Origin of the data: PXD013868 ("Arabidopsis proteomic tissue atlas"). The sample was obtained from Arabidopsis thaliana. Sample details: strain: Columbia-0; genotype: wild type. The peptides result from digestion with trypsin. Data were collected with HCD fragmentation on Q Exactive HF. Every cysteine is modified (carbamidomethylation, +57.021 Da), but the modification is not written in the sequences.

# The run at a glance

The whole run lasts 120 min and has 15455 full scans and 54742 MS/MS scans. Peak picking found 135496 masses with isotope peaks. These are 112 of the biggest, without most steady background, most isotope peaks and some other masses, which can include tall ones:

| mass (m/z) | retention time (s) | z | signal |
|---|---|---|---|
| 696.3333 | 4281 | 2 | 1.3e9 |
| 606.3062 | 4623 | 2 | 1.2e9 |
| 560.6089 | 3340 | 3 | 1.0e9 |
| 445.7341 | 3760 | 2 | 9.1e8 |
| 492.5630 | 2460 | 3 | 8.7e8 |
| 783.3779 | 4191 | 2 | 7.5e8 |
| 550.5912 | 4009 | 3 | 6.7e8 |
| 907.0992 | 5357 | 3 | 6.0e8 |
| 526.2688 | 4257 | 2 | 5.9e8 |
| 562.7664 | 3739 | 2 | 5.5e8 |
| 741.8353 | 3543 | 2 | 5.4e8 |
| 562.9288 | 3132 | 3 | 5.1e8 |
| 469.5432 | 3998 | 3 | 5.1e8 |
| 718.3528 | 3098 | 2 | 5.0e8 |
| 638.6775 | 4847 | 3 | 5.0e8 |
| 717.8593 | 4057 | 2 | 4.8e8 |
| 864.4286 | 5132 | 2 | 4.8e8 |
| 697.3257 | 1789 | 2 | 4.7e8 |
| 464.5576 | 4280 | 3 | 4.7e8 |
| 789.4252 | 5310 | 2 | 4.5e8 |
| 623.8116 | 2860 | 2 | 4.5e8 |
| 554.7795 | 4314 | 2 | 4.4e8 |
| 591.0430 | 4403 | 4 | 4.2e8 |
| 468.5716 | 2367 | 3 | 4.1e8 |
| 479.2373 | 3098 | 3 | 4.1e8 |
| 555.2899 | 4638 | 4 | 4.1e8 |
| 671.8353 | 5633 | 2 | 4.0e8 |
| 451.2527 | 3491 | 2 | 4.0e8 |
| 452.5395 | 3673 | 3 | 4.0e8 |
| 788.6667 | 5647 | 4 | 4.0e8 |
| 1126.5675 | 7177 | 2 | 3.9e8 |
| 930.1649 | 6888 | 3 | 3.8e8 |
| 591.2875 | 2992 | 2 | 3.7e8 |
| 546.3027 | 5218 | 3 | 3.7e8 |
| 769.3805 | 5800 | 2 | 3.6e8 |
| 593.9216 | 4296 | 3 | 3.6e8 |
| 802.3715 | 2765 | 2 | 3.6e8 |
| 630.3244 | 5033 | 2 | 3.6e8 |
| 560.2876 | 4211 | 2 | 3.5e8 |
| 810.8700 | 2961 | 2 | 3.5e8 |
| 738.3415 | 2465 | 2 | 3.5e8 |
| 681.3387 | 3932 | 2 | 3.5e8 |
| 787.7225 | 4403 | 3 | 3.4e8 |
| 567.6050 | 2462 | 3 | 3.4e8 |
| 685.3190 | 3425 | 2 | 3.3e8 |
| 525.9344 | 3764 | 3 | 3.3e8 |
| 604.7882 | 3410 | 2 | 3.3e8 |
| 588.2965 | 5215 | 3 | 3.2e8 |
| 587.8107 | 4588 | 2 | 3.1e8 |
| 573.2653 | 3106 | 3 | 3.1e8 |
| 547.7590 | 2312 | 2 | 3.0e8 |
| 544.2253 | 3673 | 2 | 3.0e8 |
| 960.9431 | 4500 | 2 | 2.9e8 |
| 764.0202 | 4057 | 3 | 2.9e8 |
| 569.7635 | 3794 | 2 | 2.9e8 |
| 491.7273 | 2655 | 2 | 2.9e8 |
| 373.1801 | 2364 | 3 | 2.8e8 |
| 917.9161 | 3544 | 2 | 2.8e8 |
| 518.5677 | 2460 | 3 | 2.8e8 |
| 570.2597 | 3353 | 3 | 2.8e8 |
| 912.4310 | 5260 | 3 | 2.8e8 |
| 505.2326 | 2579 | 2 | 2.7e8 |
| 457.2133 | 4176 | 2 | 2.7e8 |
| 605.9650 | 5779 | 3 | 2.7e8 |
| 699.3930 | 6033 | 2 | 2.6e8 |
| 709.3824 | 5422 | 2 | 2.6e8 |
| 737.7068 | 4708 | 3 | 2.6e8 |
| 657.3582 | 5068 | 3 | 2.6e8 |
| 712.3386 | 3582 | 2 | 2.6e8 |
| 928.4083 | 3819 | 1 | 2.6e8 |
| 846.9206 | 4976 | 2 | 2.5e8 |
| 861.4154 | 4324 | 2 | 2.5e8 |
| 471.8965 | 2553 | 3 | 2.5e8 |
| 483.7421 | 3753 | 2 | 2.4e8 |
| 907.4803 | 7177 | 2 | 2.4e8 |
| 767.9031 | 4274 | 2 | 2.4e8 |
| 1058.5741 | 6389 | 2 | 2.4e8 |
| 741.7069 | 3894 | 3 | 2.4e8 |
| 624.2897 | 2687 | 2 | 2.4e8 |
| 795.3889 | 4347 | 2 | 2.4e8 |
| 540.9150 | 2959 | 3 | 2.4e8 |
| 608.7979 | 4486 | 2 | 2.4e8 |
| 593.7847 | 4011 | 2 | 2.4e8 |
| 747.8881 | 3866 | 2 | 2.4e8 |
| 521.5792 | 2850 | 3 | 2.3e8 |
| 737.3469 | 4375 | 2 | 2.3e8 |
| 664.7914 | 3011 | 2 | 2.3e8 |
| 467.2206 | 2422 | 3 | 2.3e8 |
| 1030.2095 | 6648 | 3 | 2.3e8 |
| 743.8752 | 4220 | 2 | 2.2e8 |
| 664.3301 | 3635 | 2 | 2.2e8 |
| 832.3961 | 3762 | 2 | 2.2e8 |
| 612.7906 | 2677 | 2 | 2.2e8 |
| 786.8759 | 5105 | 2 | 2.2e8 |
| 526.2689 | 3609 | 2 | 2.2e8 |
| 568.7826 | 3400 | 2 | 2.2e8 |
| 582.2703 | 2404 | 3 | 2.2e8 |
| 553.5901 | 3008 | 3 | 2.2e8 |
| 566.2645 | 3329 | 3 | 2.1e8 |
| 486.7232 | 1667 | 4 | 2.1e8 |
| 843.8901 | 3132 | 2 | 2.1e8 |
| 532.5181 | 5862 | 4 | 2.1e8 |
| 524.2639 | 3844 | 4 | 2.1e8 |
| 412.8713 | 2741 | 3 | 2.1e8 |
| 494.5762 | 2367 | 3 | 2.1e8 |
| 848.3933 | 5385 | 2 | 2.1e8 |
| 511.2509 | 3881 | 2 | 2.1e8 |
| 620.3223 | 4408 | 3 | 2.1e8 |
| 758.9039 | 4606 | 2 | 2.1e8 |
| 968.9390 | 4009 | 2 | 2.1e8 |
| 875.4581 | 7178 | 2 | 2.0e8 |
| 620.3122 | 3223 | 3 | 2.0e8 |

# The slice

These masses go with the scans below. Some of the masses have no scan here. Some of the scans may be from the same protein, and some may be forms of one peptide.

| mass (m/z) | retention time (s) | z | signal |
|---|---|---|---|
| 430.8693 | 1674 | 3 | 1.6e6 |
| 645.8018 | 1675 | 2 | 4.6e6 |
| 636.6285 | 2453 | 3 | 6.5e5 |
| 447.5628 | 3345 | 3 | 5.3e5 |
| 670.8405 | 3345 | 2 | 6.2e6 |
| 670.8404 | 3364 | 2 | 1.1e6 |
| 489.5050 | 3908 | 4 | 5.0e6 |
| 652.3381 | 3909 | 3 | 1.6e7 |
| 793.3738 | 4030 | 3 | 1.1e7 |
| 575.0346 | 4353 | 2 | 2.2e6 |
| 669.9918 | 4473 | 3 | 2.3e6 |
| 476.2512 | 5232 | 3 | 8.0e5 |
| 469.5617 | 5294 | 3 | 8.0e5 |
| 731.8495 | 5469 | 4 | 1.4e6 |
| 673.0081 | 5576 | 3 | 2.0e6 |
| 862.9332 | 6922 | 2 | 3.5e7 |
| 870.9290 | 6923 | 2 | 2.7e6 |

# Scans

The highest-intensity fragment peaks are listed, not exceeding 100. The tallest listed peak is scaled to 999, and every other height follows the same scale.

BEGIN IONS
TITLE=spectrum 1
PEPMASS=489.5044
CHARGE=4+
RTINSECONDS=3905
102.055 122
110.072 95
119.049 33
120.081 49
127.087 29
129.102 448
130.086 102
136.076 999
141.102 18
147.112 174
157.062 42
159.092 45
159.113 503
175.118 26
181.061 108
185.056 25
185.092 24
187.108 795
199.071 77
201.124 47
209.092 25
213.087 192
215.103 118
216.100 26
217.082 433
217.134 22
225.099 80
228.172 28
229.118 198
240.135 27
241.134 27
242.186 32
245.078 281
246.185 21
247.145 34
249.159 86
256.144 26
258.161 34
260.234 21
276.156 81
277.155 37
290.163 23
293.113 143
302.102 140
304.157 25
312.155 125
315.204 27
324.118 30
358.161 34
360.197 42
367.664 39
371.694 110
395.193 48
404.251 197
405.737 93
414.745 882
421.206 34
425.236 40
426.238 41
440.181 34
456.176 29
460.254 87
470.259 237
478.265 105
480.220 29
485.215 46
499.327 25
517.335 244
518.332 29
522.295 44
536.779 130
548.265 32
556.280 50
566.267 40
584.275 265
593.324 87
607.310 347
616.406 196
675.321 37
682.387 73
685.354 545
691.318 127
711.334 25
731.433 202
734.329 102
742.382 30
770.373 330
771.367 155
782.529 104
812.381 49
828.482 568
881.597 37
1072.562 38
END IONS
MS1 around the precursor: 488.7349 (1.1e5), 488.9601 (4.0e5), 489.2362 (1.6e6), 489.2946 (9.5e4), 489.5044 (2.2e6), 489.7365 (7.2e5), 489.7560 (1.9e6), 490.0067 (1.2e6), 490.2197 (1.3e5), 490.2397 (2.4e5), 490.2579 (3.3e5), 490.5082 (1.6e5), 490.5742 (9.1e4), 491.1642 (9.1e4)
Top hit: SVKYEYLDEPDVLKEK (99%)
From: Glutathione S-transferase U13 (GSTU13, Q9FUS6)
Annotation: 136.076 immonium Y, 414.745 y7(2+), 187.108 b2, 828.482 y7, 159.113 a2, 129.102 y1-H2O, 217.082 int DE-CO, 607.310 b5, 770.373 b6, 245.078 int DE, 584.275 int KYEY, 517.335 y4, 470.259 y8-H2O(2+), 731.433 y6, 229.118 int LD, 404.251 y3, 616.406 y5, 213.087 int PD, 147.112 y1, 293.113 int YE, 536.779 y9(2+), 312.155 int PDV, 102.055 immonium E, 215.103 int DV, 478.265 b4, 130.086 y1-NH3, 405.737 y7-H2O(2+), 460.254 b4-H2O, 593.324 y10(2+), 249.159 int YL-CO, 276.156 y2, 201.124 int LD-CO, 1072.562 y9, 277.155 int YL, 421.206 int KYE, 358.161 int LDE, 242.186 int LK, 742.382 a6, 456.176 int YEY, 228.172 int VK, 315.204 b3, 304.157 b5(2+), 711.334 b12-NH3(2+), 499.327 y4-H2O, 185.092 int PD-CO

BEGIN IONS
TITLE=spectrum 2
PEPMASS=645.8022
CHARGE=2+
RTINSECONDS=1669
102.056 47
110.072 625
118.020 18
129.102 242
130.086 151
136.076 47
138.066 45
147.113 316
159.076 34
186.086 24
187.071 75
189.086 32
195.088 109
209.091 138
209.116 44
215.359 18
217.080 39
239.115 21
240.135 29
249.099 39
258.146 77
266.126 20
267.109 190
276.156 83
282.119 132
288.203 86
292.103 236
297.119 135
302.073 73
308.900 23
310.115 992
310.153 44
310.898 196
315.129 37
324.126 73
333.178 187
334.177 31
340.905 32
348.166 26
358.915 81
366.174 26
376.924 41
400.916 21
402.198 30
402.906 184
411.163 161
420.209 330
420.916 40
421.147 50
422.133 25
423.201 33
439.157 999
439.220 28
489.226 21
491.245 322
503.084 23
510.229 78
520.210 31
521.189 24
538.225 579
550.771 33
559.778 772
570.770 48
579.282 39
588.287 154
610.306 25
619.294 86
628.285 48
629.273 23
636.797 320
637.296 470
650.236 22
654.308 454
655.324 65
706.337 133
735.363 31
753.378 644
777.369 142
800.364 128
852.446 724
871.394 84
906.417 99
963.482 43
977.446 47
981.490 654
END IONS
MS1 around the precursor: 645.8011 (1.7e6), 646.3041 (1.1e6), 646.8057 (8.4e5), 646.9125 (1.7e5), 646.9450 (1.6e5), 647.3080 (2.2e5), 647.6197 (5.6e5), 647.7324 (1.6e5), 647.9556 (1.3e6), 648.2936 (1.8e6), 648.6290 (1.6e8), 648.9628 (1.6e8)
Top hit: DGHEVVYASGEK (99%)
From: FHA domain-containing protein FHA2 (FHA2, Q9SFV2)
Annotation: 439.157 b4, 310.115 b3, 559.778 y10(2+), 852.446 y8, 981.490 y9, 753.378 y7, 110.072 immonium H, 538.225 b5, 637.296 b6, 654.308 y6, 420.209 y4, 491.245 y5, 636.797 prec-H2O(2+), 147.113 y1, 129.102 y1-H2O, 292.103 b3-H2O, 267.109 int HE, 333.178 y3, 411.163 a4, 588.287 y11(2+), 130.086 y1-NH3, 282.119 a3, 800.364 b7, 195.088 int GH, 871.394 b8, 276.156 y2, 510.229 a5, 258.146 y2-H2O, 187.071 int GE, 421.147 b4-H2O, 102.056 immonium E, 136.076 immonium Y, 963.482 y9-H2O, 579.282 y11-H2O(2+), 249.099 int HE-H2O, 159.076 int AS, 423.201 int GHEV, 550.771 y10-H2O(2+), 520.210 b5-H2O, 334.177 int VYA, 735.363 y7-H2O, 402.198 y4-H2O, 348.166 int HEV-H2O, 366.174 int HEV, 239.115 int HE-CO

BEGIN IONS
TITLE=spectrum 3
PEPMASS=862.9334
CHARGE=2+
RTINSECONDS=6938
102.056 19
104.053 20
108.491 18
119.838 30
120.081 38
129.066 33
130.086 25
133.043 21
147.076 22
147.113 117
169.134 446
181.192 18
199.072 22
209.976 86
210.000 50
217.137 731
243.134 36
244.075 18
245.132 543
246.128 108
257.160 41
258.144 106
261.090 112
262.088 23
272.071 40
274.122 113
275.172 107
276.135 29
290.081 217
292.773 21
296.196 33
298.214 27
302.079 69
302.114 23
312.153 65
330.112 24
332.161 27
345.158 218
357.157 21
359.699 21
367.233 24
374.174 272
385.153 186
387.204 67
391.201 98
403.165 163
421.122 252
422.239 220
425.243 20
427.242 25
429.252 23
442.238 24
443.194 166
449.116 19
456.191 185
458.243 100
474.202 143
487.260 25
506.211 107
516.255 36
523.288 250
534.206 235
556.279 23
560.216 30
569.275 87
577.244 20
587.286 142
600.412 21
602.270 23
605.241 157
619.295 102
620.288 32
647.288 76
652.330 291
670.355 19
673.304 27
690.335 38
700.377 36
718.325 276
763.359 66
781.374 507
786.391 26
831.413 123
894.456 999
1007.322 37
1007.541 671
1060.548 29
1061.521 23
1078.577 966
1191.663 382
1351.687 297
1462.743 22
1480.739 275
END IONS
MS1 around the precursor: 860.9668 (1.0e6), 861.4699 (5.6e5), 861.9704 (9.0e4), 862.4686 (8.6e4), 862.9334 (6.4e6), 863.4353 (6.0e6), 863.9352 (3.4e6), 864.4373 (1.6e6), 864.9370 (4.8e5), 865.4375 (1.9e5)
Top hit: LMECLAILEETFQK (99%)
From: Glutathione S-transferase U13 (GSTU13, Q9FUS6)
Annotation: 894.456 y7, 1078.577 y9, 217.137 a2, 1007.541 y8, 245.132 b2, 781.374 y6, 1191.663 y10, 1351.687 y11, 652.330 y5, 718.325 b6, 1480.739 y12, 374.174 b3, 421.122 int MEC, 523.288 y4, 534.206 b4, 422.239 y3, 345.158 int CLA, 290.081 int EC, 385.153 int ECL-H2O, 403.165 int ECL, 474.202 int ECLA, 831.413 b7, 147.113 y1, 274.122 int CL, 261.090 int ME, 246.128 int CL-CO, 275.172 y2, 506.211 a4, 258.144 y2-NH3, 619.295 a5, 458.243 int CLAI, 647.288 b5, 763.359 y6-H2O, 257.160 y2-H2O, 272.071 int EC-H2O, 120.081 immonium F, 690.335 a6, 243.134 int LE, 276.135 int FQ, 298.214 int LAI, 130.086 y1-NH3, 262.088 int EC-CO, 133.043 immonium C(cam), 104.053 immonium M, 102.056 immonium E

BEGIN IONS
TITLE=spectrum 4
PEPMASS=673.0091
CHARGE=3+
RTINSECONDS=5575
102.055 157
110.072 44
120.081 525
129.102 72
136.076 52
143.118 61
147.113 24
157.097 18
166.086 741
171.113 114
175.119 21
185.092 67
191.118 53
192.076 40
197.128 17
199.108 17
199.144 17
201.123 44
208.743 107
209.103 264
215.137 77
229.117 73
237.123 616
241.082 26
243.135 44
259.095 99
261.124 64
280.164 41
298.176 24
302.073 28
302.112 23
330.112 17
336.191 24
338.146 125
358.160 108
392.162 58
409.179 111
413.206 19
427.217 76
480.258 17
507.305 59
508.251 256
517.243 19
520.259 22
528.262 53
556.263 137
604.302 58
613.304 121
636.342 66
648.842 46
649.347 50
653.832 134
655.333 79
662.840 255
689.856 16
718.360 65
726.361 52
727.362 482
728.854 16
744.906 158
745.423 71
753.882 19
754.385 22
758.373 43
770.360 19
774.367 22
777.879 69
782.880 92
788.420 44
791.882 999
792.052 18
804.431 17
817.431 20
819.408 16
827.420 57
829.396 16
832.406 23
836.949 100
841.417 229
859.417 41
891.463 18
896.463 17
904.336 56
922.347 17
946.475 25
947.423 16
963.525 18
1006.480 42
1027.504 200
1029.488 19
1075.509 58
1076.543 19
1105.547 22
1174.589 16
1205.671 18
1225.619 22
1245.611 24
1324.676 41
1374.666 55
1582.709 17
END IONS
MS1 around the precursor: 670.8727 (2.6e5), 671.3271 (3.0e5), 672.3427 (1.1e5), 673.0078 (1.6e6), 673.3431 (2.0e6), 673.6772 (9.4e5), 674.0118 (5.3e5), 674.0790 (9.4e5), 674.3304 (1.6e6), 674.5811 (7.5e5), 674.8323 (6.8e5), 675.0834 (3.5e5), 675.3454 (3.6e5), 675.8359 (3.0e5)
Top hit: AHEAVKPYMPTVEEVVAF (99%)
From: Glutathione S-transferase U13 (GSTU13, Q9FUS6)
Annotation: 791.882 b14(2+), 166.086 y1, 237.123 y2, 120.081 immonium F, 727.362 b13(2+), 209.103 b2, 508.251 b5, 662.840 b12(2+), 841.417 b15(2+), 1027.504 b9, 102.055 immonium E, 556.263 int PTVEE, 653.832 b12-H2O(2+), 338.146 b3, 613.304 b11(2+), 171.113 int AV, 409.179 b4, 358.160 int VEE, 782.880 b14-H2O(2+), 655.333 int PTVEEV, 427.217 int PTVE, 229.117 int VE, 636.342 b6, 718.360 b13-H2O(2+), 261.124 int PY, 143.118 int AV-CO, 392.162 int PYM, 604.302 b11-H2O(2+), 136.076 immonium Y, 201.123 int TV, 110.072 immonium H, 1324.676 b12, 280.164 int PTV-H2O, 336.191 y3, 298.176 int PTV, 832.406 b15-H2O(2+), 520.259 int KPYM, 199.144 int VV, 480.258 a5, 199.108 int PT, 896.463 b8

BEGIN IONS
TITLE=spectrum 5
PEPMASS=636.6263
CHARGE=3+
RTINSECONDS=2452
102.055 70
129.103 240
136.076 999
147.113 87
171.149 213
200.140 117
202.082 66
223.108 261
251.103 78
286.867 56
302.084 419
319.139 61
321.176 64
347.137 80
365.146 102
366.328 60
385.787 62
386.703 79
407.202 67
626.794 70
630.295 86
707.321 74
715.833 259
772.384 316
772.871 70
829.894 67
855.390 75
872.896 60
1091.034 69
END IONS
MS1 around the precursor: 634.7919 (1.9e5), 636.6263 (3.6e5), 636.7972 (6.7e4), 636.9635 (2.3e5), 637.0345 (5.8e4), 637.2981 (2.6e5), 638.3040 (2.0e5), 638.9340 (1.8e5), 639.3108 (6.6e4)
Top hit: YSNLGNSDDGLHSVQSSK (90%)
From: Dentin sialophosphoprotein-like protein (C24_LOCUS21514, A0A5S9Y2E1)
Annotation: 136.076 immonium Y, 772.384 y7, 223.108 a2, 715.833 y14(2+), 129.103 y1-H2O, 365.146 b3, 147.113 y1, 630.295 y12(2+), 347.137 b3-H2O, 386.703 y7(2+), 251.103 b2, 707.321 y14-NH3(2+), 202.082 int SN, 321.176 y3, 872.896 y17(2+)

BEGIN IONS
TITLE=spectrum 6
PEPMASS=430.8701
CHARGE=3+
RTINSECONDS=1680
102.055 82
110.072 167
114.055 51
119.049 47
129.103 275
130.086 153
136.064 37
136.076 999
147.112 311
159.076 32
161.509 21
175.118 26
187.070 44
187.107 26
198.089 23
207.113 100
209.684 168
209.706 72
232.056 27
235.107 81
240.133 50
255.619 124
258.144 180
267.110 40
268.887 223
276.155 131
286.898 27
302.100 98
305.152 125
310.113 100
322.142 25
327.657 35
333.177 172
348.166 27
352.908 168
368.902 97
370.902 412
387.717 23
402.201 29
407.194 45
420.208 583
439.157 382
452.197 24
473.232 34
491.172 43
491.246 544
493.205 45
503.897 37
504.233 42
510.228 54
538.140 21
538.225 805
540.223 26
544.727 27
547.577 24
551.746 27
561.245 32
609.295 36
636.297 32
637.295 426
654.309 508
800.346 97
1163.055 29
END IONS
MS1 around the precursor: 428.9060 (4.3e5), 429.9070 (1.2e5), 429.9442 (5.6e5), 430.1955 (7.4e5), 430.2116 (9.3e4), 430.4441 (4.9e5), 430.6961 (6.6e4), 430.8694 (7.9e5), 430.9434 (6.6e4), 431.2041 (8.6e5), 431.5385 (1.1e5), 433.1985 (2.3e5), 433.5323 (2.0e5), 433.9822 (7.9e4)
Same neutral mass as scan 2, at another charge and at about the same time. Recurring here: that scan's b5, b6, y1, y2, y3, y4, y5 and y6.
Top hit: DGHEVVYASGEK (99%)
From: FHA domain-containing protein FHA2 (FHA2, Q9SFV2)
Annotation: 136.076 immonium Y, 538.225 b5, 420.208 y4, 491.246 y5, 654.309 y6, 637.295 b6, 439.157 b4, 147.112 y1, 129.103 y1-H2O, 258.144 y2-H2O, 333.177 y3, 110.072 immonium H, 130.086 y1-NH3, 276.155 y2, 207.113 int YA-CO, 310.113 b3, 102.055 immonium E, 235.107 int YA, 510.228 a5, 187.070 int GE, 267.110 int HE, 609.295 a6, 327.657 y6(2+), 473.232 y5-H2O, 159.076 int AS, 636.297 y6-H2O, 402.201 y4-H2O, 322.142 int YAS

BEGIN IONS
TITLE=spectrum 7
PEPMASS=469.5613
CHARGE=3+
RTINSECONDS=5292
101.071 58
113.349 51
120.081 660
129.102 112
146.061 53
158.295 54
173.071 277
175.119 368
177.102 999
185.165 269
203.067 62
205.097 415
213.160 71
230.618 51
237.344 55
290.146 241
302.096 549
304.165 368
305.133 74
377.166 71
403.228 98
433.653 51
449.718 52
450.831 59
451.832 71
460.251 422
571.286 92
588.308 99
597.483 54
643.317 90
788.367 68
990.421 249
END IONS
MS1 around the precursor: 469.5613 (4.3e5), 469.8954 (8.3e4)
Top hit: no confident match

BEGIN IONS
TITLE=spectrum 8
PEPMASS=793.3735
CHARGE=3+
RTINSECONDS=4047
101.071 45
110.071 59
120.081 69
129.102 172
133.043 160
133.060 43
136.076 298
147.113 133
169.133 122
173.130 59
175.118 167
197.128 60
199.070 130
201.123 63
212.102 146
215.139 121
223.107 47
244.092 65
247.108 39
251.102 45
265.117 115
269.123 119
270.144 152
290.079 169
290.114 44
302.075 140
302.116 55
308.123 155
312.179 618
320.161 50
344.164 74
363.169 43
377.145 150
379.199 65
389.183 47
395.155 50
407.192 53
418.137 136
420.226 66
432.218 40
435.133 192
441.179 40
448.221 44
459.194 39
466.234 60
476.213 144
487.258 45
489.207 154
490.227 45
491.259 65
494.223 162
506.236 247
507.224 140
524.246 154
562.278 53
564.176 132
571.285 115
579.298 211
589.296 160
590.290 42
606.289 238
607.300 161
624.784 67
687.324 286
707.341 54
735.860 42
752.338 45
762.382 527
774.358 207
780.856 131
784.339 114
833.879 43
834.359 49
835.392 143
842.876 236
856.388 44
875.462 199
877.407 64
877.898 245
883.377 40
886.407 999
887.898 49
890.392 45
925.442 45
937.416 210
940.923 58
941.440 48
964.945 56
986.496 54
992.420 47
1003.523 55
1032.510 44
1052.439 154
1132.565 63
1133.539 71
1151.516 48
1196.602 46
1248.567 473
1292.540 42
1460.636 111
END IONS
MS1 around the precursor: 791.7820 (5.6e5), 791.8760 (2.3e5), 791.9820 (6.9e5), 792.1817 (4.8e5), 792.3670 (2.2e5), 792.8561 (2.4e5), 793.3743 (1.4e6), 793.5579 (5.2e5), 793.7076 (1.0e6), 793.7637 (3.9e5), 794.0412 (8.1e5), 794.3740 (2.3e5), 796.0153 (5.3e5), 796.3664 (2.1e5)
Top hit: LSSYGVPNGPSAPVDYSPYDHR (99%)
From: Calcium-dependent lipid-binding (CaLB domain) family protein (At1g07310, Q9LNV0)
Annotation: 886.407 y16(2+), 312.179 y2, 1248.567 y10, 136.076 immonium Y, 687.324 y5, 877.898 y16-NH3(2+), 937.416 y7, 774.358 y6, 175.118 y1, 607.300 b6, 589.296 b6-H2O, 308.123 int SYG, 1052.439 y8, 524.246 int PNGPSA, 270.144 b3-H2O, 780.856 y14(2+), 269.123 int PNG, 344.164 y5(2+), 624.784 y10(2+), 877.407 y16-H2O(2+), 201.123 b2, 173.130 a2, 110.071 immonium H, 407.192 int SYGV, 320.161 int YGV, 395.155 int SSYG, 1151.516 y9, 490.227 b5-H2O, 752.338 y13(2+), 290.114 int SYG-H2O

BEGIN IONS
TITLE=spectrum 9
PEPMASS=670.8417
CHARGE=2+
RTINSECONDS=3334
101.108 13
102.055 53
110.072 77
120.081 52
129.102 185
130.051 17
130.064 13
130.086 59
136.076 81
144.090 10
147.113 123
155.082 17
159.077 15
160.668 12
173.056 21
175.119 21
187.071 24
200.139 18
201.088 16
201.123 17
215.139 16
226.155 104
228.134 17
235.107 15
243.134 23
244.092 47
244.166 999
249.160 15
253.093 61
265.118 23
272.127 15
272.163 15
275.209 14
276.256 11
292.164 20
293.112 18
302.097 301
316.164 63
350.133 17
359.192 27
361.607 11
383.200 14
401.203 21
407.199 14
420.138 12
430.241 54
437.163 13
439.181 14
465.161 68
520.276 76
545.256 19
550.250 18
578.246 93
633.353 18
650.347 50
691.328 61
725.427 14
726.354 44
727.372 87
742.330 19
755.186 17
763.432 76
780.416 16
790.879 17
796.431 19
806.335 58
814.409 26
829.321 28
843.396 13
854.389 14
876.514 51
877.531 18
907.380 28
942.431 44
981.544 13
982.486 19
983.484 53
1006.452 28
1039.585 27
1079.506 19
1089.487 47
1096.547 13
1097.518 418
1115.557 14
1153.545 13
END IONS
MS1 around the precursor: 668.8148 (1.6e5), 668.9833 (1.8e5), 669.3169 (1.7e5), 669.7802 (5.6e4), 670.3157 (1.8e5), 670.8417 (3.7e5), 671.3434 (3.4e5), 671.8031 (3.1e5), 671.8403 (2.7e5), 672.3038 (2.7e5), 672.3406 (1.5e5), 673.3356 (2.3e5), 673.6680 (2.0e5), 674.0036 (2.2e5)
Top hit: DGEYLLYKDPK (99%)
From: Glycosyl hydrolase family protein (BGLC3, A0A1P8B9U3)
Annotation: 244.166 y2, 1097.518 b9, 302.097 b3, 129.102 y1-H2O, 147.113 y1, 226.155 y2-H2O, 578.246 b5, 136.076 immonium Y, 763.432 y6, 520.276 int LYKD, 465.161 b4, 691.328 b6, 130.086 y1-NH3, 102.055 immonium E, 876.514 y7, 650.347 y5, 1039.585 y8, 359.192 y3, 187.071 int GE, 265.118 int EY-CO, 173.056 b2, 292.164 int YK, 982.486 b8, 1079.506 b9-H2O, 550.250 a5, 293.112 int EY, 350.133 int GEY, 159.077 int GE-CO, 854.389 b7, 437.163 a4, 101.108 immonium K

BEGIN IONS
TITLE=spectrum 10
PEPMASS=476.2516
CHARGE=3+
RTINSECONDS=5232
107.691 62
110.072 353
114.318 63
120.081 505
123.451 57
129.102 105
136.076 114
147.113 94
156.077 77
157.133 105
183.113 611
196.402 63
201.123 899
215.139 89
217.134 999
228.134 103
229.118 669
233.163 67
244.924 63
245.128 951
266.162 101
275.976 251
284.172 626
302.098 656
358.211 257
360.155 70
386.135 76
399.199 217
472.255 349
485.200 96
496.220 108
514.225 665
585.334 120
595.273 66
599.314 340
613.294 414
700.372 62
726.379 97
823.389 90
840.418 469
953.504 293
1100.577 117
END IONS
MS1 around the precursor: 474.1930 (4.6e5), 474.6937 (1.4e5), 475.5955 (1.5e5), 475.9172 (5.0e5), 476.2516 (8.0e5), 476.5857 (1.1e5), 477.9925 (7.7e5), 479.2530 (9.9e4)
Top hit: LDPFLNLVDDHK via the M+1 peak (99%)
From: ARM repeat superfamily protein (At2g41830, F4ILW4)
Annotation: 217.134 int PF-CO, 245.128 int PF, 201.123 a2, 229.118 b2, 514.225 y4, 284.172 y2, 120.081 immonium F, 840.418 y7, 613.294 y5, 110.072 immonium H, 472.255 int PFLN, 599.314 y10(2+), 953.504 y8, 358.211 int PFL, 399.199 y3, 1100.577 y9, 496.220 y4-H2O, 129.102 y1-H2O, 228.134 int LN, 266.162 y2-H2O, 726.379 y6, 147.113 y1, 823.389 y7-NH3, 360.155 int DPF, 700.372 b6

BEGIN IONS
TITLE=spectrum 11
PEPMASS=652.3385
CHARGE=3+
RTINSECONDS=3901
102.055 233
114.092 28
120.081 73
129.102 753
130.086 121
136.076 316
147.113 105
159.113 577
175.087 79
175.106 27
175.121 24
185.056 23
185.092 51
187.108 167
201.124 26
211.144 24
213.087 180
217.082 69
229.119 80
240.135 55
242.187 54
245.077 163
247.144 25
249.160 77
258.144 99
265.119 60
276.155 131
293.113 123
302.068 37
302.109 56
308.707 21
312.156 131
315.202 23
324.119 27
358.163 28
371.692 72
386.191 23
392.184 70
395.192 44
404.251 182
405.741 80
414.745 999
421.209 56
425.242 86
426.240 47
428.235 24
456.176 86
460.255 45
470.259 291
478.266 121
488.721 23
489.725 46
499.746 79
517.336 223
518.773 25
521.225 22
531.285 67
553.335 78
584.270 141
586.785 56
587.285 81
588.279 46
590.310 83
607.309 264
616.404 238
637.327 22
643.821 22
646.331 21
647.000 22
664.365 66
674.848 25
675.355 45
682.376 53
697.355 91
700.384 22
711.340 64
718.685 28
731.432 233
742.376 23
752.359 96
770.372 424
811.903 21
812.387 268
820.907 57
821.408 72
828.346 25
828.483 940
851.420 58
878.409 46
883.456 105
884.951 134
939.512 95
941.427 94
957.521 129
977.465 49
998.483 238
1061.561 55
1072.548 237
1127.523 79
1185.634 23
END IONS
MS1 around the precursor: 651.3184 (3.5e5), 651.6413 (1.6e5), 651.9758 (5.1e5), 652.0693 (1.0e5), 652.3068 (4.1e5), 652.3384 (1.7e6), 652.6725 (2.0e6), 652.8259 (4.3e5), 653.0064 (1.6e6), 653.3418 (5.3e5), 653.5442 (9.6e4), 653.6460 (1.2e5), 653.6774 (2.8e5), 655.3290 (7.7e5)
The same neutral mass as scan 1, in a different charge state and at about the same time. Shared peaks include that scan's y2, y3, y4, y5, y6, y7, y7(2+) and y9.
Top hit: SVKYEYLDEPDVLKEK (99%)
From: Glutathione S-transferase U13 (GSTU13, Q9FUS6)
Annotation: 414.745 y7(2+), 828.483 y7, 129.102 y1-H2O, 159.113 a2, 770.372 b6, 136.076 immonium Y, 470.259 y8-H2O(2+), 812.387 y13-NH3(2+), 607.309 b5, 616.404 y5, 998.483 b8, 1072.548 y9, 102.055 immonium E, 731.432 y6, 517.336 y4, 404.251 y3, 213.087 int PD, 187.108 b2, 245.077 int DE, 584.270 int KYEY, 884.951 y14(2+), 276.155 y2, 312.156 int PDV, 957.521 y8, 293.113 int YE, 478.266 b4, 130.086 y1-NH3, 147.113 y1, 883.456 b7, 258.144 y2-H2O, 752.359 b6-H2O, 939.512 y8-H2O, 425.242 int PDVL, 456.176 int YEY, 229.119 int LD, 405.741 y7-H2O(2+), 499.746 b8(2+), 1127.523 b9, 553.335 int PDVLK, 821.408 y13(2+) isotope, 392.184 int YLD, 217.082 int DE-CO, 265.119 int YE-CO, 820.907 y13(2+), 421.209 int KYE, 242.187 int LK, 682.376 int PDVLKE, 185.092 int PD-CO, 460.255 b4-H2O, 358.163 int LDE, 201.124 int LD-CO, 674.848 y11(2+), 742.376 a6, 315.202 b3, 1185.634 y10, 521.225 int EYLD, 646.331 prec-H2O(3+), 308.707 y5(2+), 811.903 y13-H2O(2+)

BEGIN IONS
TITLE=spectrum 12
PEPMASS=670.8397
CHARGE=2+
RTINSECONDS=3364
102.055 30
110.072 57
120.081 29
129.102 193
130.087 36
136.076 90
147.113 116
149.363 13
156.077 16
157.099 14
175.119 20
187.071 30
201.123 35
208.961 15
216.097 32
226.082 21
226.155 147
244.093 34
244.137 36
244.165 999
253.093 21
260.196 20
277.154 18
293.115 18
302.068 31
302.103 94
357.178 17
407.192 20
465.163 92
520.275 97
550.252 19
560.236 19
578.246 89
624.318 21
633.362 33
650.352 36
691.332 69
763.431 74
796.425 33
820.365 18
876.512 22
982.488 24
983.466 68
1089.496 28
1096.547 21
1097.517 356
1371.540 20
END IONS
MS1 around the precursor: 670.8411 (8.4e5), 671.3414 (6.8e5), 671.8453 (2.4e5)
The same precursor as scan 9. The peaks in common include that scan's b6, b8, b9, y1, y2, y5, y6 and y7.
Top hit: DGEYLLYKDPK (99%)
From: Glycosyl hydrolase family protein (BGLC3, A0A1P8B9U3)
Annotation: 244.165 y2, 1097.517 b9, 129.102 y1-H2O, 226.155 y2-H2O, 147.113 y1, 520.275 int LYKD, 465.163 b4, 136.076 immonium Y, 578.246 b5, 763.431 y6, 691.332 b6, 650.352 y5, 130.087 y1-NH3, 102.055 immonium E, 187.071 int GE, 982.488 b8, 876.512 y7, 407.192 int YKD, 560.236 b5-H2O, 550.252 a5, 293.115 int EY, 277.154 int YL

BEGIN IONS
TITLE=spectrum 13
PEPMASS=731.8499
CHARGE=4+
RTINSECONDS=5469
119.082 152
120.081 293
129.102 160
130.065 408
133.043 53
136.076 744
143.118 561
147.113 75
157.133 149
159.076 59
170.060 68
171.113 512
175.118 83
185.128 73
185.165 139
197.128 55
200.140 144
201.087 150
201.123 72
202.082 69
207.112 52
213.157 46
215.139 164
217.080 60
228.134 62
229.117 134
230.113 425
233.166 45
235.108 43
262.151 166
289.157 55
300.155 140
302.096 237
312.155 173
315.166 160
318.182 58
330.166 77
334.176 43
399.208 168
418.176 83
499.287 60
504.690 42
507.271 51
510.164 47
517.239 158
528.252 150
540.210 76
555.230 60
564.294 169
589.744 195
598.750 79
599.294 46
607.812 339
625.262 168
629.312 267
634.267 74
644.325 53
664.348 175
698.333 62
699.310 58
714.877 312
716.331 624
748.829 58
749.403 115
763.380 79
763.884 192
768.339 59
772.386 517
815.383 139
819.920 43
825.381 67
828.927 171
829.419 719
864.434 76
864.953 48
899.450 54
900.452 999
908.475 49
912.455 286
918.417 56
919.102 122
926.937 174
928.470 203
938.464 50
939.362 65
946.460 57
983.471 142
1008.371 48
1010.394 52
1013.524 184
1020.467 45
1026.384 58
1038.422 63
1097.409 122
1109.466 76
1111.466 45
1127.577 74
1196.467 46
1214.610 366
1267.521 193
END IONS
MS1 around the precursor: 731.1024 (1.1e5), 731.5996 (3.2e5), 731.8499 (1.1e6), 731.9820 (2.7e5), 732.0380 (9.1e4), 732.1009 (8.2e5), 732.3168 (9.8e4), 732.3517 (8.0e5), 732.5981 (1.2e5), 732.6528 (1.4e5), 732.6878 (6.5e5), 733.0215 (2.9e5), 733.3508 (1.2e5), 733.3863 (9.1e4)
Top hit: VAYGCEKDDASALDTLSNIALSTEHSR via the M+1 peak (99%)
From: ARM repeat superfamily protein (At2g41830, F4ILW4)
Annotation: 900.452 y8, 136.076 immonium Y, 829.419 y7, 716.331 y6, 143.118 a2, 772.386 y14(2+), 171.113 b2, 230.113 int ASA, 1214.610 y11, 607.812 y11(2+), 714.877 y13(2+), 302.096 int DDA, 589.744 b11-H2O(2+), 1267.521 b12, 763.884 y14-NH3(2+), 1013.524 y9, 664.348 y12(2+), 312.155 int LDT-H2O, 828.927 y15(2+), 564.294 y10(2+), 625.262 b12-H2O(2+), 399.208 y3, 262.151 y2, 215.139 int TL, 315.166 int LSN, 528.252 y4, 157.133 int AL-CO, 200.140 int NI-CO, 300.155 int ALD, 229.117 int LD, 418.176 int CEK, 175.118 y1, 598.750 b11(2+), 763.380 y14-H2O(2+), 330.166 int LDT, 864.434 y16(2+), 1109.466 b10, 634.267 b12(2+), 1127.577 y10, 185.128 int AL, 201.123 int LS, 202.082 int SN, 1038.422 b9, 228.134 int NI, 555.230 b10(2+), 217.080 int DT, 159.076 int AS, 699.310 y6-NH3, 918.417 y25(3+), 197.128 int TL-H2O, 899.450 y17-NH3(2+), 133.043 immonium C(cam), 207.112 int AY-CO, 507.271 y9(2+), 510.164 int YGCE, 599.294 y11-NH3(2+), 1196.467 b11, 334.176 b3, 819.920 y15-H2O(2+), 235.108 int AY

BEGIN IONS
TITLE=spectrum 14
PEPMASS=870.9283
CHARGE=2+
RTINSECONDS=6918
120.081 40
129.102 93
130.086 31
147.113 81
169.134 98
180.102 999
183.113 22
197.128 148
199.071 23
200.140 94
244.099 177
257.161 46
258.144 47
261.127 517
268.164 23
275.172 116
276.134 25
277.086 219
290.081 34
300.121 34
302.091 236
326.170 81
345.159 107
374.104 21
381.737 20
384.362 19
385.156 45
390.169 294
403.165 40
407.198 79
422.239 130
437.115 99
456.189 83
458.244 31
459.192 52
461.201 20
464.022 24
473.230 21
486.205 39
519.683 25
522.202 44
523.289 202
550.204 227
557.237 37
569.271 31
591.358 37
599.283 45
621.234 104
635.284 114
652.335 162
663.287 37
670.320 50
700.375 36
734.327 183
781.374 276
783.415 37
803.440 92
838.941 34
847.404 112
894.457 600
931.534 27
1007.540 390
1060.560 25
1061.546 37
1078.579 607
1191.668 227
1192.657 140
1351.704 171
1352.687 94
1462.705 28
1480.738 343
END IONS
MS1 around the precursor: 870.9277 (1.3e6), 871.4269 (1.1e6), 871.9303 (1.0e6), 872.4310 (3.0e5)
Compared with scan 3, the neutral mass is about 15.99 Da heavier. Shared peaks include that scan's y5, y6, y7, y8, y9, y10, y11 and y12. Shifted by that mass: that scan's b2 to 261.127, b3 to 390.169, b4 to 550.204, b5 to 663.287, b6 to 734.327.
Top hit: LM[+15.9949]ECLAILEETFQK (99%)
From: Glutathione S-transferase U13 (GSTU13, Q9FUS6)
Annotation: 1078.579 y9, 894.457 y7, 261.127 b2, 1007.540 y8, 1480.738 y12, 390.169 b3, 781.374 y6, 550.204 b4, 1191.668 y10, 277.086 int M[+15.9949]E, 523.289 y4, 734.327 b6, 1351.704 y11, 652.335 y5, 197.128 b2-CH4SO, 422.239 y3, 275.172 y2, 847.404 b7, 345.159 int CLA, 437.115 int M[+15.9949]EC, 129.102 y1-H2O, 326.170 b3-CH4SO, 147.113 y1, 670.320 b6-CH4SO, 258.144 y2-NH3, 257.161 y2-H2O, 599.283 b5-CH4SO, 385.156 int ECL-H2O, 522.202 a4, 403.165 int ECL, 120.081 immonium F, 486.205 b4-CH4SO, 663.287 b5, 1061.546 y9-NH3, 290.081 int EC, 458.244 int CLAI, 130.086 y1-NH3, 1462.705 y12-H2O, 276.134 int FQ, 1060.560 y9-H2O

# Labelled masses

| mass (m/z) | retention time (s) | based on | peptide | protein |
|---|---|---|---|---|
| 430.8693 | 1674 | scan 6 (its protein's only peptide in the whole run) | DGHEVVYASGEK | FHA2 (rests on one peptide) |
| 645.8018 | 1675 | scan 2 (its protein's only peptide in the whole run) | DGHEVVYASGEK | FHA2 (rests on one peptide) |
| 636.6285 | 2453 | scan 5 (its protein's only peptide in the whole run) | YSNLGNSDDGLHSVQSSK | Dentin sialophosphoprotein-like protein (A0A5S9Y2E1) (rests on one peptide) |
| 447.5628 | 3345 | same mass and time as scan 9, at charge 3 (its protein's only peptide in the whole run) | DGEYLLYKDPK | BGLC3 (rests on one peptide) |
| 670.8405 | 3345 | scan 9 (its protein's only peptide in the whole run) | DGEYLLYKDPK | BGLC3 (rests on one peptide) |
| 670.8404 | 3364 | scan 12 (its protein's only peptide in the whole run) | DGEYLLYKDPK | BGLC3 (rests on one peptide) |
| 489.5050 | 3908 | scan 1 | SVKYEYLDEPDVLKEK | GSTU13 |
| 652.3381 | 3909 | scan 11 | SVKYEYLDEPDVLKEK | GSTU13 |
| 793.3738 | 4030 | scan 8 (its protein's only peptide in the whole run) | LSSYGVPNGPSAPVDYSPYDHR | Calcium-dependent lipid-binding (CaLB domain) family protein (Q9LNV0) (rests on one peptide) |
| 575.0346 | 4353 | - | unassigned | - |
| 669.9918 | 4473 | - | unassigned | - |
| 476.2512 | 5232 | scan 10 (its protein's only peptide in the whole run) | LDPFLNLVDDHK via the M+1 peak | ARM repeat superfamily protein (F4ILW4) (rests on one peptide) |
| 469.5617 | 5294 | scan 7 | unassigned | - |
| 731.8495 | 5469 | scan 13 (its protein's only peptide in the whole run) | VAYGCEKDDASALDTLSNIALSTEHSR via the M+1 peak | ARM repeat superfamily protein (F4ILW4) (rests on one peptide) |
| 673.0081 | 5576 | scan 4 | AHEAVKPYMPTVEEVVAF | GSTU13 |
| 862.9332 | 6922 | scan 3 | LMECLAILEETFQK | GSTU13 |
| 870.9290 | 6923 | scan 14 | LM[+15.9949]ECLAILEETFQK | GSTU13 |

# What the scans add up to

- Scans 1, 3, 4, 11 and 14: 3 peptides of Glutathione S-transferase U13 (GSTU13, Q9FUS6). These scans cover residues 29-44, 133-146 and 202-219 of its 227 residues.
- Scans 10 and 13: 2 peptides of ARM repeat superfamily protein (At2g41830, F4ILW4). These scans cover residues 744-755 and 766-792 of its 1025 residues.